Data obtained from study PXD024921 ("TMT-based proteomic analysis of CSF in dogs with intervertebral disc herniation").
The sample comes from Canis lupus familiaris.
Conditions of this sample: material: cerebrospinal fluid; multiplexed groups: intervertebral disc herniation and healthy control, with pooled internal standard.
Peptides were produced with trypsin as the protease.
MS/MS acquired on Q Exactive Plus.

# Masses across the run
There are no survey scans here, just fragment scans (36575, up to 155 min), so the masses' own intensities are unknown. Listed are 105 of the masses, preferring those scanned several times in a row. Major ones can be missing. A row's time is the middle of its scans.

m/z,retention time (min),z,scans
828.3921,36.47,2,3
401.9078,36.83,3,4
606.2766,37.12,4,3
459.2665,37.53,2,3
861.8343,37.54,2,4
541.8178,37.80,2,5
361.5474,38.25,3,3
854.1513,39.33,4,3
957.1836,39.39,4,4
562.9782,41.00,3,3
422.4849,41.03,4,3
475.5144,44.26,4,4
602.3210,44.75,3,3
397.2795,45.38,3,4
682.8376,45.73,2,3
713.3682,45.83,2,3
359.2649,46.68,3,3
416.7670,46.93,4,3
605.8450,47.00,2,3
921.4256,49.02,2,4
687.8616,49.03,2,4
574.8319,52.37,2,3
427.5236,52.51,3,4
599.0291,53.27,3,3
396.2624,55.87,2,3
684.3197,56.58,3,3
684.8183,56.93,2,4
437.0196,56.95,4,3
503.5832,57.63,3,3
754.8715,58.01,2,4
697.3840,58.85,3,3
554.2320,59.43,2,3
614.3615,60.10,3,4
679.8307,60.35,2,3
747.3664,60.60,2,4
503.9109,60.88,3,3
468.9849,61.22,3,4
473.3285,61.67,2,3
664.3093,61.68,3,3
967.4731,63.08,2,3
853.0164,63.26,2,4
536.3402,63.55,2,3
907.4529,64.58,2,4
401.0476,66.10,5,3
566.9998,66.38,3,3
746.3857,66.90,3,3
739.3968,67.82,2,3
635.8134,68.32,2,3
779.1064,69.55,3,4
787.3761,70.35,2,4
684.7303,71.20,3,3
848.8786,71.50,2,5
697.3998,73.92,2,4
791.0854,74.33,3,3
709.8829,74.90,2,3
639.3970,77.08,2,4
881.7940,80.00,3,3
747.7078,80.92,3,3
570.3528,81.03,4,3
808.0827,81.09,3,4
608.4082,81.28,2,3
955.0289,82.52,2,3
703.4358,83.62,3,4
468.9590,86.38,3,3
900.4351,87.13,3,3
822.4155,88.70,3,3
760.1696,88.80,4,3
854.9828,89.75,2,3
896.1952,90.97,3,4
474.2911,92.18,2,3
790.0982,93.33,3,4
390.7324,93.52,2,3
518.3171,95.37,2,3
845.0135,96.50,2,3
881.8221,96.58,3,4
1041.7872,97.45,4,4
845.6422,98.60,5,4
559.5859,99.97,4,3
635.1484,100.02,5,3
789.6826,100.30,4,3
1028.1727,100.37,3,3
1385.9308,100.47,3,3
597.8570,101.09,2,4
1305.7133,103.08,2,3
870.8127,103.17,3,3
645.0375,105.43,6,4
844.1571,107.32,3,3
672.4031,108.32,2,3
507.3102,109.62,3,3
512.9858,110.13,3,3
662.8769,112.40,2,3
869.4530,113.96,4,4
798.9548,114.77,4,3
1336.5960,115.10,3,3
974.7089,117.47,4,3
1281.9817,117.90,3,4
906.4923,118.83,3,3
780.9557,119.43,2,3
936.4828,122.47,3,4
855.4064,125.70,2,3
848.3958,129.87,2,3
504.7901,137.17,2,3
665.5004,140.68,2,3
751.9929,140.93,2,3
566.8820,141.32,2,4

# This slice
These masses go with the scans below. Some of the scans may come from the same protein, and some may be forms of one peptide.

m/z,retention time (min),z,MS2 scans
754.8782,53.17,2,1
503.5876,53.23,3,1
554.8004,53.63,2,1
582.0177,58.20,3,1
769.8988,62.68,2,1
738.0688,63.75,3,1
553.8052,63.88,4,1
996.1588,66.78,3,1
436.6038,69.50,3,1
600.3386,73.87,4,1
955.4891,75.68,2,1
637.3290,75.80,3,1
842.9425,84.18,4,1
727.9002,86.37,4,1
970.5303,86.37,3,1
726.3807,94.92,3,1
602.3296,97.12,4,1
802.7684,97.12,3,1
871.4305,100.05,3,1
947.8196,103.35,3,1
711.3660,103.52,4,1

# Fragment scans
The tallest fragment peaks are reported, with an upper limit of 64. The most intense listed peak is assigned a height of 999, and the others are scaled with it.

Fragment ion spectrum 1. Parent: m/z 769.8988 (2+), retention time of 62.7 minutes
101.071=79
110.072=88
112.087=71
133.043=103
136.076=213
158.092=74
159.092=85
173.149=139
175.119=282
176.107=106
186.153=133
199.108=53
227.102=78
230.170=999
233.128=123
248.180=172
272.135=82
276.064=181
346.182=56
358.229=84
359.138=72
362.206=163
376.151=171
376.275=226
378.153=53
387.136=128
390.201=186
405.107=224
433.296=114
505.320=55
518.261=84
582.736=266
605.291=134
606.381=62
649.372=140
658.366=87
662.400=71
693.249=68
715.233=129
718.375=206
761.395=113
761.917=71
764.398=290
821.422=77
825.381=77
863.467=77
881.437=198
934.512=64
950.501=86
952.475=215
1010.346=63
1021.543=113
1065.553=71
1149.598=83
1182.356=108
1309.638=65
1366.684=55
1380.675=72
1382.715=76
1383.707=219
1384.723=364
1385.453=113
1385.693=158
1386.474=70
Ions assigned:
m/z 175.119: y1
m/z 346.182: y3
m/z 658.366: y6
m/z 821.422: y7
m/z 934.512: y8
m/z 1021.543: y9
m/z 1149.598: y10
m/z 390.201: b1
m/z 518.261: b2
m/z 605.291: b3
m/z 718.375: b4
m/z 881.437: b5
m/z 952.475: b6
m/z 1065.553: b7
m/z 158.092: y1-NH3
m/z 272.135: y2-NH3
m/z 362.206: a1
m/z 761.395: precursor-NH3++
m/z 101.071: imm Q
m/z 112.087: imm R-NH3
m/z 133.043: imm C(cam)
m/z 136.076: imm Y
m/z 230.170: cleaved tag
Rank 1: [+229.1629]-C[+57.0215]QSLYALQGNR - 99%
From: Complement factor H (CFH, A0A8C0S2A6)

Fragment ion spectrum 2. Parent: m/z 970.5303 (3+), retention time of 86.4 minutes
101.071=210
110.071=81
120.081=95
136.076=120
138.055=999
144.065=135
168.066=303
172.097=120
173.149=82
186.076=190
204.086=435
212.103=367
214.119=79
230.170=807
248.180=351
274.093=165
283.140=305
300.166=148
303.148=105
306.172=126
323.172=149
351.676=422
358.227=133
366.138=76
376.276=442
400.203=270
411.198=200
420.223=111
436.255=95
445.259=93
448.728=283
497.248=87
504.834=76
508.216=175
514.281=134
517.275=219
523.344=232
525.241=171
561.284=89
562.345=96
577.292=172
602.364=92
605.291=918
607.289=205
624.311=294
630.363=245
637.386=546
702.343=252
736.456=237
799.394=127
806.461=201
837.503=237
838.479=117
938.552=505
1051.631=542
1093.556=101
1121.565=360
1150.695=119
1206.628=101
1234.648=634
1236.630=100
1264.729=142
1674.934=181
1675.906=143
Ions assigned:
m/z 376.276: y1
m/z 523.344: y2
m/z 637.386: y3
m/z 736.456: y4
m/z 837.503: y5
m/z 938.552: y6
m/z 1051.631: y7
m/z 1150.695: y8
m/z 1264.729: y9
m/z 1674.934: y13
m/z 358.227: b1
m/z 445.259: b2
m/z 605.291: b3
m/z 702.343: b4
m/z 799.394: b5
m/z 1121.565: b8
m/z 1234.648: b9
m/z 577.292: a3
m/z 283.140: int(PNA)
m/z 323.172: int(PPQ)
m/z 411.198: int(PNAQ)
m/z 420.223: int(PPPQ)
m/z 436.255: int(PPQI)
m/z 517.275: int(PPPPQ)
m/z 525.241: int(PNAQN)
m/z 624.311: int(PNAQNV)
m/z 630.363: int(PPPPQI)
m/z 101.071: imm Q
m/z 120.081: imm F
m/z 230.170: cleaved tag
Rank 1: [+229.1629]-QSC[+57.0215]PPPPQIPNAQNVITTVNFK[+229.1629] as its M+1 isotope - 98%
From: Complement factor H (CFH, A0A8C0S2A6)

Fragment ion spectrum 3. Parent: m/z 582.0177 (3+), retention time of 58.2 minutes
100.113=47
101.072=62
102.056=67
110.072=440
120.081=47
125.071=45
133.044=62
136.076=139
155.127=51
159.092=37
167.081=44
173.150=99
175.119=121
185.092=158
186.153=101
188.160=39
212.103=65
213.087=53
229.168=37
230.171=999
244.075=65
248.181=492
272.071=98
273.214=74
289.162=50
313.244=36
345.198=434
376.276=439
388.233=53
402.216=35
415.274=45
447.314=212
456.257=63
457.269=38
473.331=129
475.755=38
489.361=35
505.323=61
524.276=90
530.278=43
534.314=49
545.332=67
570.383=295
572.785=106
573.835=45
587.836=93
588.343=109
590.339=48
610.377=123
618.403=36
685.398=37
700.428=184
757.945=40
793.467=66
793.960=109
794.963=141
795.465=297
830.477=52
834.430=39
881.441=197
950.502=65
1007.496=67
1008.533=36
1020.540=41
Ions assigned:
m/z 376.276: y1
m/z 473.331: y2
m/z 570.383: y3
m/z 700.428: y8++
m/z 345.198: b1
m/z 402.216: b2
m/z 530.278: b3
m/z 587.836: b6++
m/z 101.072: imm Q
m/z 159.092: imm W
m/z 230.171: cleaved tag
m/z 588.343: b6++ iso1
Rank 1: [+229.1629]-N[+0.9840]GQWTK[+229.1629]PPK[+229.1629] - 99%
From: Complement factor H (CFH, A0A8C0S2A6)

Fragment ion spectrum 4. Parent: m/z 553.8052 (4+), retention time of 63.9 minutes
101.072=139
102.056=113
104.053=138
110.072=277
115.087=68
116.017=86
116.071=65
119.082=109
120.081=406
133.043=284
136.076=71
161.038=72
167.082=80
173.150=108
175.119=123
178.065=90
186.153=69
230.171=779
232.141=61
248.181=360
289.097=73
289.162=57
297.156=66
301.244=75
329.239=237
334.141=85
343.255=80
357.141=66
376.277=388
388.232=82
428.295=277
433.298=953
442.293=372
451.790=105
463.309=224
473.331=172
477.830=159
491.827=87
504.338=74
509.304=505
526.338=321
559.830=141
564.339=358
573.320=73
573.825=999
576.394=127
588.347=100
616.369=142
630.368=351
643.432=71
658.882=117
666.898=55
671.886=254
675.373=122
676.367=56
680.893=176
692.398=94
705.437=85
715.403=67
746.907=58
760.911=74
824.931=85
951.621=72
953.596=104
Ions assigned:
m/z 376.277: y1
m/z 433.298: y2
m/z 564.339: y3
m/z 692.398: y4
m/z 329.239: b1
m/z 451.790: b4++
m/z 509.304: b5++
m/z 573.825: b6++
m/z 630.368: b7++
m/z 680.893: b8++
m/z 760.911: b9++
m/z 824.931: b10++
m/z 675.373: y4-NH3
m/z 671.886: b8-H2O++
m/z 301.244: a1
m/z 289.097: int(C[+57.0215]Q)
m/z 101.072: imm Q
m/z 102.056: imm E
m/z 104.053: imm M
m/z 133.043: imm C(cam)
m/z 230.171: cleaved tag
Rank 1: [+229.1629]-VSEK[+229.1629]DEITC[+57.0215]QMGK[+229.1629] - 99%
From: Complement factor H (CFH, A0A8C0S2A6)

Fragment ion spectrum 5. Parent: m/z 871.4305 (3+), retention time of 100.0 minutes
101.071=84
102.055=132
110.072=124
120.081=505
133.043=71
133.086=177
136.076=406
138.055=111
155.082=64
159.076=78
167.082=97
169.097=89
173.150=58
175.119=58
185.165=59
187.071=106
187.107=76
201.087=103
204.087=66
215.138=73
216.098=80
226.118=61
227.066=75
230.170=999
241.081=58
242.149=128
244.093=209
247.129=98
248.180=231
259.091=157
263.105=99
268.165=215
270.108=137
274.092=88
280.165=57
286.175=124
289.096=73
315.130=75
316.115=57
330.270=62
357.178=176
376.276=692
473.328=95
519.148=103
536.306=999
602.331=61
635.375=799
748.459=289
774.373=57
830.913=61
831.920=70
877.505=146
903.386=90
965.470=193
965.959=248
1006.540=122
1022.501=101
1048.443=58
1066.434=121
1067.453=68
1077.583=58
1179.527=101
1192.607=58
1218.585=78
Ions assigned:
m/z 376.276: y1
m/z 536.306: y2
m/z 635.375: y3
m/z 748.459: y4
m/z 877.505: y5
m/z 1006.540: y6
m/z 1077.583: y7
m/z 1192.607: y8
m/z 187.107: b2
m/z 286.175: b3
m/z 903.386: b8
m/z 1179.527: b10
m/z 169.097: b2-H2O
m/z 268.165: b3-H2O
m/z 1048.443: b9-H2O
m/z 159.076: int(DA-CO)
m/z 187.071: int(DA)
m/z 201.087: int(AE)
m/z 216.098: int(QD-CO)
m/z 241.081: int(EE-H2O)
m/z 242.149: int(IQ)
m/z 244.093: int(QD)
m/z 259.091: int(EE)
m/z 289.096: int(C[+57.0215]Q)
m/z 315.130: int(QDA)
m/z 316.115: int(DAE)
m/z 357.178: int(IQD)
m/z 519.148: int(C[+57.0215]QDD)
m/z 101.071: imm Q
m/z 102.055: imm E
m/z 133.043: imm C(cam)
m/z 136.076: imm Y
m/z 230.170: cleaved tag
Rank 1: VSVVC[+57.0215]QDDYIIQDAEEIVC[+57.0215]K[+229.1629] - 99%
From: Complement factor H (CFH, A0A8C0S2A6)

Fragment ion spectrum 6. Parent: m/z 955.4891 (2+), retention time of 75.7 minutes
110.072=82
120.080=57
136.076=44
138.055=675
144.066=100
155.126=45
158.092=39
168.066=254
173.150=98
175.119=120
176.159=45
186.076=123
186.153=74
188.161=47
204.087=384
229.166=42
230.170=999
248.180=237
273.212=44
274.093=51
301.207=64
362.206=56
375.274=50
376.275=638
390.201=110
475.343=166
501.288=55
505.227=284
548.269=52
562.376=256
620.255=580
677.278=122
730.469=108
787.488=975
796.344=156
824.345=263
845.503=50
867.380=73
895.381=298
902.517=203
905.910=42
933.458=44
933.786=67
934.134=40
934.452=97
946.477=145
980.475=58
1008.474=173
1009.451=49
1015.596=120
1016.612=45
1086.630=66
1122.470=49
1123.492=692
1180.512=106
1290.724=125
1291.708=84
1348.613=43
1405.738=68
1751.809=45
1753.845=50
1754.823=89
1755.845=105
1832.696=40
Ions assigned:
m/z 376.275: y1
m/z 475.343: y2
m/z 562.376: y3
m/z 730.469: y5
m/z 787.488: y6
m/z 902.517: y7
m/z 1015.596: y8
m/z 1086.630: y9
m/z 1290.724: y11
m/z 1405.738: y12
m/z 390.201: b1
m/z 505.227: b2
m/z 620.255: b3
m/z 677.278: b4
m/z 824.345: b5
m/z 895.381: b6
m/z 1008.474: b7
m/z 1123.492: b8
m/z 1180.512: b9
m/z 1348.613: b11
m/z 362.206: a1
m/z 796.344: a5
m/z 867.380: a6
m/z 980.475: a7
m/z 946.477: precursor-H2O++
m/z 120.080: imm F
m/z 230.170: cleaved tag
Rank 1: [+229.1629]-C[+57.0215]DDGFAIDGPASVK[+229.1629] - 99%
From: Complement factor H (CFH, A0A8C0S2A6)

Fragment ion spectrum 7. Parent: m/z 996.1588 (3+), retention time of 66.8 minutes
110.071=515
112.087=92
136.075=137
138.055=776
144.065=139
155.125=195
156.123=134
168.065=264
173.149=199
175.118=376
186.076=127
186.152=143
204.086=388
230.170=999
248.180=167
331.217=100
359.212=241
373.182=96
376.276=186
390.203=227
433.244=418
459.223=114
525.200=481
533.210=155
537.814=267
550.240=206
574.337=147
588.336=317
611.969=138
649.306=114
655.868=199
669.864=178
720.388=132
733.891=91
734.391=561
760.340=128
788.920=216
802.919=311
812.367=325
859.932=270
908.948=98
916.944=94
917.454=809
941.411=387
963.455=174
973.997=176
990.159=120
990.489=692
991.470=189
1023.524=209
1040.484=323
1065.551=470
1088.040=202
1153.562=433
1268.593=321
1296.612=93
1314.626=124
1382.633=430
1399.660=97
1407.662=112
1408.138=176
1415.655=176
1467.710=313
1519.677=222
Ions assigned:
m/z 175.118: y1
m/z 390.203: y3
m/z 550.240: y4
m/z 649.306: y5
m/z 812.367: y6
m/z 941.411: y7
m/z 1040.484: y8
m/z 1153.562: y9
m/z 1268.593: y10
m/z 1382.633: y11
m/z 1519.677: y12
m/z 760.340: y12++
m/z 1314.626: y19++
m/z 359.212: b1
m/z 537.814: b5++
m/z 588.336: b6++
m/z 669.864: b7++
m/z 734.391: b8++
m/z 802.919: b9++
m/z 859.932: b10++
m/z 917.454: b11++
m/z 973.997: b12++
m/z 1023.524: b13++
m/z 1088.040: b14++
m/z 373.182: y3-NH3
m/z 533.210: y4-NH3
m/z 908.948: b11-NH3++
m/z 331.217: a1
m/z 990.159: precursor-H2O+++
m/z 990.489: precursor-NH3+++
m/z 110.071: imm H
m/z 112.087: imm R-NH3
m/z 136.075: imm Y
m/z 230.170: cleaved tag
Rank 1: [+229.1629]-ETQK[+229.1629]ETYEHNDLVEYVC[+57.0215]NTR - 99%
From: Complement factor H (CFH, A0A8C0S2A6)

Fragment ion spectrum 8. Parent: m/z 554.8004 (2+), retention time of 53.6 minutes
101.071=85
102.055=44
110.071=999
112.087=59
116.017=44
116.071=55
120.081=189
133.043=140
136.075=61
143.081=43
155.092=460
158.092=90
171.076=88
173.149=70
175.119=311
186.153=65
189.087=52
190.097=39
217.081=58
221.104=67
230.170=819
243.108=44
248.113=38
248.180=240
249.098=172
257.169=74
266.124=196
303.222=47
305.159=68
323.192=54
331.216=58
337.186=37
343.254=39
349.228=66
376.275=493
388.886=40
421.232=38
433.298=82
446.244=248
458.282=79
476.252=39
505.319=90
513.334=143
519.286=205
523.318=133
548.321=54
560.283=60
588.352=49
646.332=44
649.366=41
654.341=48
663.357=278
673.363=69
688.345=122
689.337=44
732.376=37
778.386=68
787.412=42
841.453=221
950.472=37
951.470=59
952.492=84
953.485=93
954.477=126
Ions assigned:
m/z 175.119: y1
m/z 663.357: y5
m/z 778.386: y6
m/z 331.216: b1
m/z 446.244: b2
m/z 560.283: b3
m/z 688.345: b4
m/z 787.412: b5
m/z 158.092: y1-NH3
m/z 305.159: y2-NH3
m/z 646.332: y5-NH3
m/z 303.222: a1
m/z 101.071: imm Q
m/z 112.087: imm R-NH3
m/z 120.081: imm F
m/z 230.170: cleaved tag
Rank 1: [+229.1629]-TN[+0.9840]NQVFR - 99%
From: Complement factor H (CFH, A0A8C0S2A6)

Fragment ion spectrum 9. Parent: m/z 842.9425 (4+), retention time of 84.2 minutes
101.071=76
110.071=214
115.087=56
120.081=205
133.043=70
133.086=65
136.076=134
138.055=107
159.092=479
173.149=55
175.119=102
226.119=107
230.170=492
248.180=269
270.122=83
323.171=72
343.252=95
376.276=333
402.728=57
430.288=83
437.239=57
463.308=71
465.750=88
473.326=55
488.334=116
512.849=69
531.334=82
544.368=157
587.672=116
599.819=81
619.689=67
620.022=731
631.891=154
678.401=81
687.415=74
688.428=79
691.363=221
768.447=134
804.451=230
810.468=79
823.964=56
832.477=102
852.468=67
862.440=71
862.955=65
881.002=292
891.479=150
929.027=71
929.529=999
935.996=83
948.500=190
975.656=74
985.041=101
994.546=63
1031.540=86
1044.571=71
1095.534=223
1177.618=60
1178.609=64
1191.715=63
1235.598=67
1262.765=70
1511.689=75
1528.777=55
Ions assigned:
m/z 376.276: y1
m/z 975.656: y4
m/z 488.334: y4++
m/z 1262.765: y7
m/z 631.891: y7++
m/z 688.428: y8++
m/z 768.447: y9++
m/z 832.477: y10++
m/z 881.002: y11++
m/z 587.672: y11+++
m/z 929.529: y12++
m/z 620.022: y12+++
m/z 1044.571: y14++
m/z 430.288: b2
m/z 531.334: b3
m/z 691.363: b4
m/z 804.451: b5
m/z 891.479: b6
m/z 948.500: b7
m/z 1095.534: b8
m/z 1511.689: b11
m/z 823.964: y10-NH3++
m/z 985.041: y13-H2O++
m/z 1031.540: b8-CH4SO
m/z 226.119: int(PQ)
m/z 323.171: int(PPQ)
m/z 101.071: imm Q
m/z 133.043: imm C(cam)
m/z 159.092: imm W
m/z 230.170: cleaved tag
Rank 1: [+229.1629]-SITC[+57.0215]ISGM[+15.9949]WTEPPQC[+57.0215]IATDELK[+229.1629]K[+229.1629] - 99%
From: Complement factor H (CFH, A0A8C0S2A6)

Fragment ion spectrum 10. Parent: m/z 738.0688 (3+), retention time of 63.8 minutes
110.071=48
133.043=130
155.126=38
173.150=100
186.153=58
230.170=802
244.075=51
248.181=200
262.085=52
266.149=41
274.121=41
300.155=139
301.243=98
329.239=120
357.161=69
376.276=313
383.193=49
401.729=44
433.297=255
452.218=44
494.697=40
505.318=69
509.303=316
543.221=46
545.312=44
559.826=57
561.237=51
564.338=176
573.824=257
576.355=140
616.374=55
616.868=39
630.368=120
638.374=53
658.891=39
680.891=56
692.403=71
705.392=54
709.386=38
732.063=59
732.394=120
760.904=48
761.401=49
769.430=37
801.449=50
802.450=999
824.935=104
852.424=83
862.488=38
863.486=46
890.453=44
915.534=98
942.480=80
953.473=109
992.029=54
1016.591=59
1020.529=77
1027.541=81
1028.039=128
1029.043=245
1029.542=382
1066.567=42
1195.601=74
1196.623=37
Same neutral mass as scan 4, at another charge and at about the same time. The peaks in common include scan 4's b7++, b8++, b9++, b10++, y1, y2, y3 and y4.
Ions assigned:
m/z 376.276: y1
m/z 433.297: y2
m/z 564.338: y3
m/z 692.403: y4
m/z 852.424: y5
m/z 953.473: y6
m/z 1066.567: y7
m/z 1195.601: y8
m/z 942.480: y12++
m/z 329.239: b1
m/z 545.312: b3
m/z 509.303: b5++
m/z 573.824: b6++
m/z 630.368: b7++
m/z 680.891: b8++
m/z 760.904: b9++
m/z 824.935: b10++
m/z 890.453: b11++
m/z 301.243: a1
m/z 732.063: precursor-H2O+++
m/z 732.394: precursor-NH3+++
m/z 133.043: imm C(cam)
m/z 230.170: cleaved tag
m/z 761.401: b9++ iso1
Rank 1: [+229.1629]-VSEK[+229.1629]DEITC[+57.0215]QMGK[+229.1629] - 99%
From: Complement factor H (CFH, A0A8C0S2A6)

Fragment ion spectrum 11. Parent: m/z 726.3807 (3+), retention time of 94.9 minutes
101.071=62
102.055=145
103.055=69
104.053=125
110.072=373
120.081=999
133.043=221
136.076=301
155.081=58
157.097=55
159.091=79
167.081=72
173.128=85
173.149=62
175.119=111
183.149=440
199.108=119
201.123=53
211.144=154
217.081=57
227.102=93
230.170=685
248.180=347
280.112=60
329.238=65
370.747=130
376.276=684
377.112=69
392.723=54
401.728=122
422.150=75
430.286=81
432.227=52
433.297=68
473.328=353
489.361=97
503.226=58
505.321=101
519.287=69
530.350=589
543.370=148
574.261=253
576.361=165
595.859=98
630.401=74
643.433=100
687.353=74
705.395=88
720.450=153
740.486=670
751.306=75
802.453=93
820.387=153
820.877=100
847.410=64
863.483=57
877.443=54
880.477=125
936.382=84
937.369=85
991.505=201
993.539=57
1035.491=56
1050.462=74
Ions assigned:
m/z 376.276: y1
m/z 473.328: y2
m/z 530.350: y3
m/z 643.433: y4
m/z 740.486: y5
m/z 370.747: y5++
m/z 217.081: b2
m/z 377.112: b3
m/z 751.306: b6
m/z 422.150: int(C[+57.0215]FN)
m/z 503.226: int(PSFGN)
m/z 574.261: int(PSFGNA)
m/z 120.081: imm F
m/z 133.043: imm C(cam)
m/z 230.170: cleaved tag
Rank 1: TDC[+57.0215]FNLPSFGNAIPIGPK[+229.1629] - 90%
From: Complement factor H (CFH, A0A8C0S2A6)

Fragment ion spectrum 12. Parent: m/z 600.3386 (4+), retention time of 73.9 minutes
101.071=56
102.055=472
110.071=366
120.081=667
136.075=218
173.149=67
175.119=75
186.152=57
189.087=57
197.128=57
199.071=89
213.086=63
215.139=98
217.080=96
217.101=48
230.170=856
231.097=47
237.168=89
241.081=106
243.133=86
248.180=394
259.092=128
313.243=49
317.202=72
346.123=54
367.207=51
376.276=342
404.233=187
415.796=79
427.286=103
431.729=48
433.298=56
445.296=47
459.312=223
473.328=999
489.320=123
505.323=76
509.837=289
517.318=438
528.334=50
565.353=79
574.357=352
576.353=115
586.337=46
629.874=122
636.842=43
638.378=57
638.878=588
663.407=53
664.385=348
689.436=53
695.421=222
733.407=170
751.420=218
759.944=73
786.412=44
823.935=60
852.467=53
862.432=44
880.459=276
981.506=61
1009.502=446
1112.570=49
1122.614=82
Ions assigned:
m/z 376.276: y1
m/z 473.328: y2
m/z 237.168: y2++
m/z 415.796: y3++
m/z 459.312: y4++
m/z 509.837: y5++
m/z 574.357: y6++
m/z 638.878: y7++
m/z 695.421: y8++
m/z 759.944: y9++
m/z 317.202: b1
m/z 404.233: b2
m/z 517.318: b3
m/z 664.385: b4
m/z 751.420: b5
m/z 880.459: b6
m/z 1009.502: b7
m/z 565.353: y6-H2O++
m/z 629.874: y7-H2O++
m/z 733.407: b5-H2O
m/z 489.320: a3
m/z 852.467: a6
m/z 981.506: a7
m/z 189.087: int(TS)
m/z 199.071: int(SE-H2O)
m/z 213.086: int(ET-H2O)
m/z 215.139: int(EI-CO)
m/z 217.080: int(SE)
m/z 231.097: int(ET)
m/z 241.081: int(EE-H2O)
m/z 243.133: int(EI)
m/z 259.092: int(EE)
m/z 346.123: int(SEE)
m/z 427.286: int(SK[+229.1629]-H2O)
m/z 445.296: int(SK[+229.1629])
m/z 102.055: imm E
m/z 120.081: imm F
m/z 230.170: cleaved tag
Rank 1: [+229.1629]-SSIFSEEIEETSK[+229.1629]PK[+229.1629] - 99%
From: Complement factor H (CFH, A0A8C0S2A6)

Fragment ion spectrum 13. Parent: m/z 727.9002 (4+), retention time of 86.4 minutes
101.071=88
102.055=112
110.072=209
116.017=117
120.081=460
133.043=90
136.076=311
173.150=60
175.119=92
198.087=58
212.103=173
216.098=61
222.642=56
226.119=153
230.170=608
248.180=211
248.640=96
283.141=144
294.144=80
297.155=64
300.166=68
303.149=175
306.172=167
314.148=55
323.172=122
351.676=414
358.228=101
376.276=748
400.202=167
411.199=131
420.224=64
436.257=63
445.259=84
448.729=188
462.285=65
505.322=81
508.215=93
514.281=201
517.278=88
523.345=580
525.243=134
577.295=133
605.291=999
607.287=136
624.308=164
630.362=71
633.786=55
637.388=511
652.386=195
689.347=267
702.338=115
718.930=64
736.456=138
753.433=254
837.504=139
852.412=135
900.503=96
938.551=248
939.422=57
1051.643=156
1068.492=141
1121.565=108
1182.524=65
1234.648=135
Ions assigned:
m/z 376.276: y1
m/z 523.345: y2
m/z 637.388: y3
m/z 736.456: y4
m/z 837.504: y5
m/z 938.551: y6
m/z 1051.643: y7
m/z 358.228: b1
m/z 445.259: b2
m/z 605.291: b3
m/z 702.338: b4
m/z 1121.565: b8
m/z 1234.648: b9
m/z 577.295: a3
m/z 212.103: int(PN)
m/z 226.119: int(PQ)
m/z 283.141: int(PNA)
m/z 314.148: int(NAQ)
m/z 323.172: int(PPQ)
m/z 411.199: int(PNAQ)
m/z 420.224: int(PPPQ)
m/z 436.257: int(PPQI)
m/z 517.278: int(PPPPQ)
m/z 525.243: int(PNAQN)
m/z 624.308: int(PNAQNV)
m/z 630.362: int(PPPPQI)
m/z 101.071: imm Q
m/z 120.081: imm F
m/z 133.043: imm C(cam)
m/z 230.170: cleaved tag
Rank 1: [+229.1629]-QSC[+57.0215]PPPPQIPNAQNVITTVNFK[+229.1629] - 99%
From: Complement factor H (CFH, A0A8C0S2A6)

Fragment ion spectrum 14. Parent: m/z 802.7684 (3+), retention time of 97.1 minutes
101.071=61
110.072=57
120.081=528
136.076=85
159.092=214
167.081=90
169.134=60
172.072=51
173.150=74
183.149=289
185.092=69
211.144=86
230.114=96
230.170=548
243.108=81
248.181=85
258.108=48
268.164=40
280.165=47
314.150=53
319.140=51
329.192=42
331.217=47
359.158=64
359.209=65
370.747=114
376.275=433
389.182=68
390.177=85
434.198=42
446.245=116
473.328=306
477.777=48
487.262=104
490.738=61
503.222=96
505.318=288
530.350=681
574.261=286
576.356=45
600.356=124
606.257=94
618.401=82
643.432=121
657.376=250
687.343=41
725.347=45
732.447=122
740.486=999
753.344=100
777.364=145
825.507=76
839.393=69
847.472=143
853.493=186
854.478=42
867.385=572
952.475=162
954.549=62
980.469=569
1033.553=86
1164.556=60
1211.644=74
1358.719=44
Against scan 11, this peptide measures about 229.16 Da heavier. The peaks in common include scan 11's y1, y2, y3, y4, y5 and y5++. Moved by the same mass: that scan's b2 to 446.245, b6 to 980.469.
Ions assigned:
m/z 376.275: y1
m/z 473.328: y2
m/z 530.350: y3
m/z 643.432: y4
m/z 740.486: y5
m/z 370.747: y5++
m/z 331.217: b1
m/z 446.245: b2
m/z 753.344: b4
m/z 867.385: b5
m/z 980.469: b6
m/z 1164.556: b8
m/z 725.347: a4
m/z 839.393: a5
m/z 952.475: a6
m/z 167.081: int(PS-H2O)
m/z 172.072: int(GN)
m/z 183.149: int(LP-CO)
m/z 185.092: int(PS)
m/z 211.144: int(LP)
m/z 243.108: int(GNA)
m/z 268.164: int(PIG)
m/z 319.140: int(FGN)
m/z 389.182: int(PSFG)
m/z 390.177: int(FGNA)
m/z 503.222: int(PSFGN)
m/z 574.261: int(PSFGNA)
m/z 120.081: imm F
m/z 230.170: cleaved tag
Rank 1: [+229.1629]-TDC[+57.0215]FNLPSFGNAIPIGPK[+229.1629] - 99%
From: Complement factor H (CFH, A0A8C0S2A6)

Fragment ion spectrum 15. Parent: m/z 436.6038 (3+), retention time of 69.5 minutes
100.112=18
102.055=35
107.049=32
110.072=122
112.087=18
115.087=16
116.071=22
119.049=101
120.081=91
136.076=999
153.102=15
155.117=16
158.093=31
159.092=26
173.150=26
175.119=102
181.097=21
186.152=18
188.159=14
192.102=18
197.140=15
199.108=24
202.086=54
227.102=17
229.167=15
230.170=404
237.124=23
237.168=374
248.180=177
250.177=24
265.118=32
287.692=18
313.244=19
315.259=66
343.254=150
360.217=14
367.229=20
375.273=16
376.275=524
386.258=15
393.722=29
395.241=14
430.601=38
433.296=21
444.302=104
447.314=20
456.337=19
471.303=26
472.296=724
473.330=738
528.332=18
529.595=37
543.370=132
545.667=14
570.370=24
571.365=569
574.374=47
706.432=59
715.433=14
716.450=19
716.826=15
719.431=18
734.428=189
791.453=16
Ions assigned:
m/z 376.275: y1
m/z 473.330: y2
m/z 237.168: y2++
m/z 574.374: y3
m/z 287.692: y3++
m/z 343.254: b1
m/z 472.296: b2
m/z 571.365: b3
m/z 734.428: b4
m/z 719.431: y4-H2O
m/z 360.217: y4-H2O++
m/z 315.259: a1
m/z 444.302: a2
m/z 543.370: a3
m/z 706.432: a4
m/z 430.601: precursor-H2O+++
m/z 181.097: int(TP-H2O)
m/z 199.108: int(TP)
m/z 237.124: int(YT-CO)
m/z 265.118: int(YT)
m/z 102.055: imm E
m/z 136.076: imm Y
m/z 230.170: cleaved tag
Rank 1: [+229.1629]-LEVYTPK[+229.1629] - 95%
From: Myelin protein zero like 1 (A0A8C0PVU7)

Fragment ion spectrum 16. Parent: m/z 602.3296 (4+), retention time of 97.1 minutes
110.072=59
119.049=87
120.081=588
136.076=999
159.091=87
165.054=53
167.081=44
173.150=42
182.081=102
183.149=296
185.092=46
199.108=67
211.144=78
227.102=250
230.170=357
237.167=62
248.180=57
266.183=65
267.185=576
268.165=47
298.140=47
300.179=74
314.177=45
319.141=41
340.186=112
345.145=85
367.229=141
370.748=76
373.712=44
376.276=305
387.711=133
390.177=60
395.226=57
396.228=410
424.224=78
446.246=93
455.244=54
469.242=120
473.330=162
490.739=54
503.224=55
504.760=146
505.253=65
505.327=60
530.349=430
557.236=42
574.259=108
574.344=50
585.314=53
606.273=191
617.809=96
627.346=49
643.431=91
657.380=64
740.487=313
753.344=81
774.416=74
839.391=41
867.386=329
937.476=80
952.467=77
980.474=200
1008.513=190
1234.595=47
Same neutral mass as scan 14, in a different charge state and at about the same time. Recurring here: scan 14's b5, b6, y1, y2, y3, y4, y5 and y5++.
Ions assigned:
m/z 376.276: y1
m/z 473.330: y2
m/z 237.167: y2++
m/z 530.349: y3
m/z 643.431: y4
m/z 740.487: y5
m/z 370.748: y5++
m/z 446.246: b2
m/z 606.273: b3
m/z 753.344: b4
m/z 867.386: b5
m/z 980.474: b6
m/z 839.391: a5
m/z 268.165: int(PIG)
m/z 319.141: int(FGN)
m/z 390.177: int(FGNA)
m/z 503.224: int(PSFGN)
m/z 574.259: int(PSFGNA)
m/z 120.081: imm F
m/z 230.170: cleaved tag
Rank 1: [+229.1629]-TDC[+57.0215]FNLPSFGNAIPIGPK[+229.1629] - 99%
From: Complement factor H (CFH, A0A8C0S2A6)

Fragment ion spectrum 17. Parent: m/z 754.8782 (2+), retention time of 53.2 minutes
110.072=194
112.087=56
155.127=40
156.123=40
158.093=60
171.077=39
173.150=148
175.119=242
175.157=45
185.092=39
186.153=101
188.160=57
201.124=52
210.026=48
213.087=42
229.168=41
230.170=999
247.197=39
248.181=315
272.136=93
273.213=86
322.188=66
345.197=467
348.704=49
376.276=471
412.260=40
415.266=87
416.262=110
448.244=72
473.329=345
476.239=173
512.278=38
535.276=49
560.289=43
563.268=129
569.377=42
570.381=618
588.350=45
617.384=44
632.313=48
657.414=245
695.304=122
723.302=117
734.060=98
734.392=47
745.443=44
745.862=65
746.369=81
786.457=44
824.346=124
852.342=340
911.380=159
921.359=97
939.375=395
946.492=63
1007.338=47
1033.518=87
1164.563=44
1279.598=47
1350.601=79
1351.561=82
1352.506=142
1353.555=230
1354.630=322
Ions assigned:
m/z 376.276: y1
m/z 473.329: y2
m/z 570.381: y3
m/z 657.414: y4
m/z 786.457: y5
m/z 946.492: y6
m/z 1033.518: y7
m/z 1164.563: y8
m/z 345.197: b1
m/z 476.239: b2
m/z 563.268: b3
m/z 723.302: b4
m/z 852.342: b5
m/z 939.375: b6
m/z 921.359: b6-H2O
m/z 448.244: a2
m/z 535.276: a3
m/z 695.304: a4
m/z 824.346: a5
m/z 911.380: a6
m/z 746.369: precursor-NH3++
m/z 185.092: int(SP)
m/z 230.170: cleaved tag
Rank 1: [+229.1629]-DMSC[+57.0215]ESPPK[+229.1629] - 99%
From: Complement factor H (CFH, A0A8C0S2A6)

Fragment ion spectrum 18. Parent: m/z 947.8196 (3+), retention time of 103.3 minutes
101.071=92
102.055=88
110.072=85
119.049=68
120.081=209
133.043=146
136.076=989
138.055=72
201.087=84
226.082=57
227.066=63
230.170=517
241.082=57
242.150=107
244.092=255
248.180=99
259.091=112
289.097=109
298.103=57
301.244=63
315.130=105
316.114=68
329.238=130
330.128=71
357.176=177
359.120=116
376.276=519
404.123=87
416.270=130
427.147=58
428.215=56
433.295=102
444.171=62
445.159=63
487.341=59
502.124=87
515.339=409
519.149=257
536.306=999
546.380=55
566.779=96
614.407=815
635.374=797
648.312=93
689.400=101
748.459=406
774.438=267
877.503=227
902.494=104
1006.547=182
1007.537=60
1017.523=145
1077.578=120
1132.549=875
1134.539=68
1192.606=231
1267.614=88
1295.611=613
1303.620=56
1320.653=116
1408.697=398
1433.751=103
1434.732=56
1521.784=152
Relative to scan 5, this peptide measures about 229.17 Da heavier. The peaks in common include scan 5's y1, y2, y3, y4, y5, y6, y7 and y8. Shifted by that mass: that scan's b2 to 416.270, b3 to 515.339, b8 to 1132.549, b10 to 1408.697.
Ions assigned:
m/z 376.276: y1
m/z 536.306: y2
m/z 635.374: y3
m/z 748.459: y4
m/z 877.503: y5
m/z 1006.547: y6
m/z 1077.578: y7
m/z 1192.606: y8
m/z 1433.751: y10
m/z 329.238: b1
m/z 416.270: b2
m/z 515.339: b3
m/z 614.407: b4
m/z 774.438: b5
m/z 902.494: b6
m/z 1017.523: b7
m/z 1132.549: b8
m/z 1295.611: b9
m/z 1408.697: b10
m/z 1521.784: b11
m/z 301.244: a1
m/z 487.341: a3
m/z 1267.614: a9
m/z 201.087: int(AE)
m/z 241.082: int(EE-H2O)
m/z 242.150: int(IQ)
m/z 244.092: int(QD)
m/z 259.091: int(EE)
m/z 289.097: int(C[+57.0215]Q)
m/z 298.103: int(DAE-H2O)
m/z 315.130: int(QDA)
m/z 316.114: int(DAE)
m/z 330.128: int(AEE)
m/z 357.176: int(IQD)
m/z 359.120: int(QDD)
m/z 404.123: int(C[+57.0215]QD)
m/z 428.215: int(IQDA)
m/z 444.171: int(QDAE)
m/z 445.159: int(DAEE)
m/z 519.149: int(C[+57.0215]QDD)
m/z 101.071: imm Q
m/z 102.055: imm E
m/z 133.043: imm C(cam)
m/z 136.076: imm Y
m/z 230.170: cleaved tag
Rank 1: [+229.1629]-VSVVC[+57.0215]QDDYIIQDAEEIVC[+57.0215]K[+229.1629] - 99%
From: Complement factor H (CFH, A0A8C0S2A6)

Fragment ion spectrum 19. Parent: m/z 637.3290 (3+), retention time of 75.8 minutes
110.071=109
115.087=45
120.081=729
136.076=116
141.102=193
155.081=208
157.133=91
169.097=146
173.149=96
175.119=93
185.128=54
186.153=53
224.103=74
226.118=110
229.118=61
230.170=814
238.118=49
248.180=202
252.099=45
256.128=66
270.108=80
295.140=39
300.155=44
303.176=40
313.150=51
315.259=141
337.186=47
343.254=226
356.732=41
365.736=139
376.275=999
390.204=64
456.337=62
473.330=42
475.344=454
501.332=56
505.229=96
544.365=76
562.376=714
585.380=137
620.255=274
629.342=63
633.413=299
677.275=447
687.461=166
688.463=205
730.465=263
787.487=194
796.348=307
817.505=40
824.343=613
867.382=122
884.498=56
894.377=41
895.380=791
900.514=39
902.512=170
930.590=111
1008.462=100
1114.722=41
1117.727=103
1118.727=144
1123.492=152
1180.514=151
The same neutral mass as scan 6, at another charge and at about the same time. Shared peaks include scan 6's b8, b9, y1, y2, y3, y5, y6 and y7.
Ions assigned:
m/z 376.275: y1
m/z 475.344: y2
m/z 562.376: y3
m/z 633.413: y4
m/z 730.465: y5
m/z 365.736: y5++
m/z 787.487: y6
m/z 902.512: y7
m/z 390.204: b1
m/z 505.229: b2
m/z 620.255: b3
m/z 677.275: b4
m/z 824.343: b5
m/z 895.380: b6
m/z 1008.462: b7
m/z 1123.492: b8
m/z 1180.514: b9
m/z 544.365: y3-H2O
m/z 356.732: y5-H2O++
m/z 884.498: y7-H2O
m/z 796.348: a5
m/z 867.382: a6
m/z 141.102: int(PA-CO)
m/z 155.081: int(GP)
m/z 157.133: int(AI-CO)
m/z 169.097: int(PA)
m/z 185.128: int(AI)
m/z 226.118: int(GPA)
m/z 229.118: int(ID)
m/z 238.118: int(PAS-H2O)
m/z 256.128: int(PAS)
m/z 270.108: int(DGP)
m/z 300.155: int(AID)
m/z 313.150: int(GPAS)
m/z 120.081: imm F
m/z 230.170: cleaved tag
Rank 1: [+229.1629]-C[+57.0215]DDGFAIDGPASVK[+229.1629] - 99%
From: Complement factor H (CFH, A0A8C0S2A6)

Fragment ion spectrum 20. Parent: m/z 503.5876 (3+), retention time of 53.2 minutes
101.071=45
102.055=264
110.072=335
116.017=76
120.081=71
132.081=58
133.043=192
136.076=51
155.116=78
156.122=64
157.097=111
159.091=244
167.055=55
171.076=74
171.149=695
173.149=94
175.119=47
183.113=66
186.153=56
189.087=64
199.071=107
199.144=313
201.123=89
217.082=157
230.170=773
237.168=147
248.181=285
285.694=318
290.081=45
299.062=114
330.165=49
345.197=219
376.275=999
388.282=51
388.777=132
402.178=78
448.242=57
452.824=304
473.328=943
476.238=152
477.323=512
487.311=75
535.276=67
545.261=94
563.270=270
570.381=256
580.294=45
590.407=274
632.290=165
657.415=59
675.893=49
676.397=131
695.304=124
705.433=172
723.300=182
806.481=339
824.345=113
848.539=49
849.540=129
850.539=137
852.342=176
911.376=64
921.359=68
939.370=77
The same neutral mass as scan 17, in a different charge state and at about the same time. The peaks in common include that scan's b3, b4, b5, b6, y1, y2, y3 and y4.
Ions assigned:
m/z 376.275: y1
m/z 473.328: y2
m/z 237.168: y2++
m/z 570.381: y3
m/z 285.694: y3++
m/z 657.415: y4
m/z 345.197: b1
m/z 476.238: b2
m/z 563.270: b3
m/z 723.300: b4
m/z 852.342: b5
m/z 939.370: b6
m/z 545.261: b3-H2O
m/z 921.359: b6-H2O
m/z 448.242: a2
m/z 535.276: a3
m/z 695.304: a4
m/z 824.345: a5
m/z 911.376: a6
m/z 102.055: imm E
m/z 133.043: imm C(cam)
m/z 230.170: cleaved tag
Rank 1: [+229.1629]-DMSC[+57.0215]ESPPK[+229.1629] - 99%
From: Complement factor H (CFH, A0A8C0S2A6)

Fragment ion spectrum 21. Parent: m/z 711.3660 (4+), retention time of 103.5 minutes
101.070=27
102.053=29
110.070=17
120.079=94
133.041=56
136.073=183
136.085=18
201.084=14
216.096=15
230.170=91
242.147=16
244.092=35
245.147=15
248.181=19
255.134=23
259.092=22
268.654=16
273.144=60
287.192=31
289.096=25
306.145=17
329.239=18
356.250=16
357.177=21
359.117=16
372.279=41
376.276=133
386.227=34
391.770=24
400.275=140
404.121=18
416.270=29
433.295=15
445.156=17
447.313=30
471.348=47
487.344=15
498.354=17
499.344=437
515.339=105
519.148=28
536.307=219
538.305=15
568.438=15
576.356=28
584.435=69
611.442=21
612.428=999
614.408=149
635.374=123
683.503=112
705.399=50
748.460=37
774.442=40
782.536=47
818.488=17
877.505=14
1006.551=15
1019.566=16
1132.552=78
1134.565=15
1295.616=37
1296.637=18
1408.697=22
Ions assigned:
m/z 376.276: y1
m/z 536.307: y2
m/z 268.654: y2++
m/z 635.374: y3
m/z 748.460: y4
m/z 877.505: y5
m/z 1006.551: y6
m/z 329.239: b1
m/z 416.270: b2
m/z 515.339: b3
m/z 614.408: b4
m/z 774.442: b5
m/z 1132.552: b8
m/z 1295.616: b9
m/z 1408.697: b10
m/z 487.344: a3
m/z 357.177: int(IQD)
m/z 359.117: int(QDD)
m/z 404.121: int(C[+57.0215]QD)
m/z 445.156: int(DAEE)
m/z 519.148: int(C[+57.0215]QDD)
m/z 101.070: imm Q
m/z 136.073: imm Y
m/z 230.170: cleaved tag
Rank 1: [+229.1629]-VSVVC[+57.0215]QDDYIIQDAEEIVC[+57.0215]K[+229.1629] as its M+1 isotope - 98%
From: Complement factor H (CFH, A0A8C0S2A6)

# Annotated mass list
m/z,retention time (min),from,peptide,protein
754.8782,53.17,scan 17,[+229.1629]-DMSC[+57.0215]ESPPK[+229.1629],CFH
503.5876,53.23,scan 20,[+229.1629]-DMSC[+57.0215]ESPPK[+229.1629],CFH
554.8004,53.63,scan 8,[+229.1629]-TN[+0.9840]NQVFR,CFH
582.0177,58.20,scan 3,[+229.1629]-N[+0.9840]GQWTK[+229.1629]PPK[+229.1629],CFH
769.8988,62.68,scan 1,[+229.1629]-C[+57.0215]QSLYALQGNR,CFH
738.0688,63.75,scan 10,[+229.1629]-VSEK[+229.1629]DEITC[+57.0215]QMGK[+229.1629],CFH
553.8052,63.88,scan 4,[+229.1629]-VSEK[+229.1629]DEITC[+57.0215]QMGK[+229.1629],CFH
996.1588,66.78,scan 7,[+229.1629]-ETQK[+229.1629]ETYEHNDLVEYVC[+57.0215]NTR,CFH
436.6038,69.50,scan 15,[+229.1629]-LEVYTPK[+229.1629],Myelin protein zero like 1 (A0A8C0PVU7)
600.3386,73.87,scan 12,[+229.1629]-SSIFSEEIEETSK[+229.1629]PK[+229.1629],CFH
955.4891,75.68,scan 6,[+229.1629]-C[+57.0215]DDGFAIDGPASVK[+229.1629],CFH
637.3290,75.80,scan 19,[+229.1629]-C[+57.0215]DDGFAIDGPASVK[+229.1629],CFH
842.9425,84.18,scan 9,[+229.1629]-SITC[+57.0215]ISGM[+15.9949]WTEPPQC[+57.0215]IATDELK[+229.1629]K[+229.1629],CFH
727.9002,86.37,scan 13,[+229.1629]-QSC[+57.0215]PPPPQIPNAQNVITTVNFK[+229.1629],CFH
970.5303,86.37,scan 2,[+229.1629]-QSC[+57.0215]PPPPQIPNAQNVITTVNFK[+229.1629] as its M+1 isotope,CFH
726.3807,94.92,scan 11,TDC[+57.0215]FNLPSFGNAIPIGPK[+229.1629],CFH
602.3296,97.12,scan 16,[+229.1629]-TDC[+57.0215]FNLPSFGNAIPIGPK[+229.1629],CFH
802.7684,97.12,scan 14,[+229.1629]-TDC[+57.0215]FNLPSFGNAIPIGPK[+229.1629],CFH
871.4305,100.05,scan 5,VSVVC[+57.0215]QDDYIIQDAEEIVC[+57.0215]K[+229.1629],CFH
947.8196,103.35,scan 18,[+229.1629]-VSVVC[+57.0215]QDDYIIQDAEEIVC[+57.0215]K[+229.1629],CFH
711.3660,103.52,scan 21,[+229.1629]-VSVVC[+57.0215]QDDYIIQDAEEIVC[+57.0215]K[+229.1629] as its M+1 isotope,CFH

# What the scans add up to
- Scans 1, 2, 3, 4, 5, 6, 7, 8, 9, 10, 11, 12, 13, 14, 16, 17, 18, 19, 20 and 21: 12 peptides of Complement factor H (CFH, A0A8C0S2A6). These scans cover residues 639-658, 727-749, 805-826, 831-850, 879-893, 911-923, 964-977, 992-1009, 1050-1058, 1142-1152, 1158-1166 and 1213-1219 of its 1233 residues.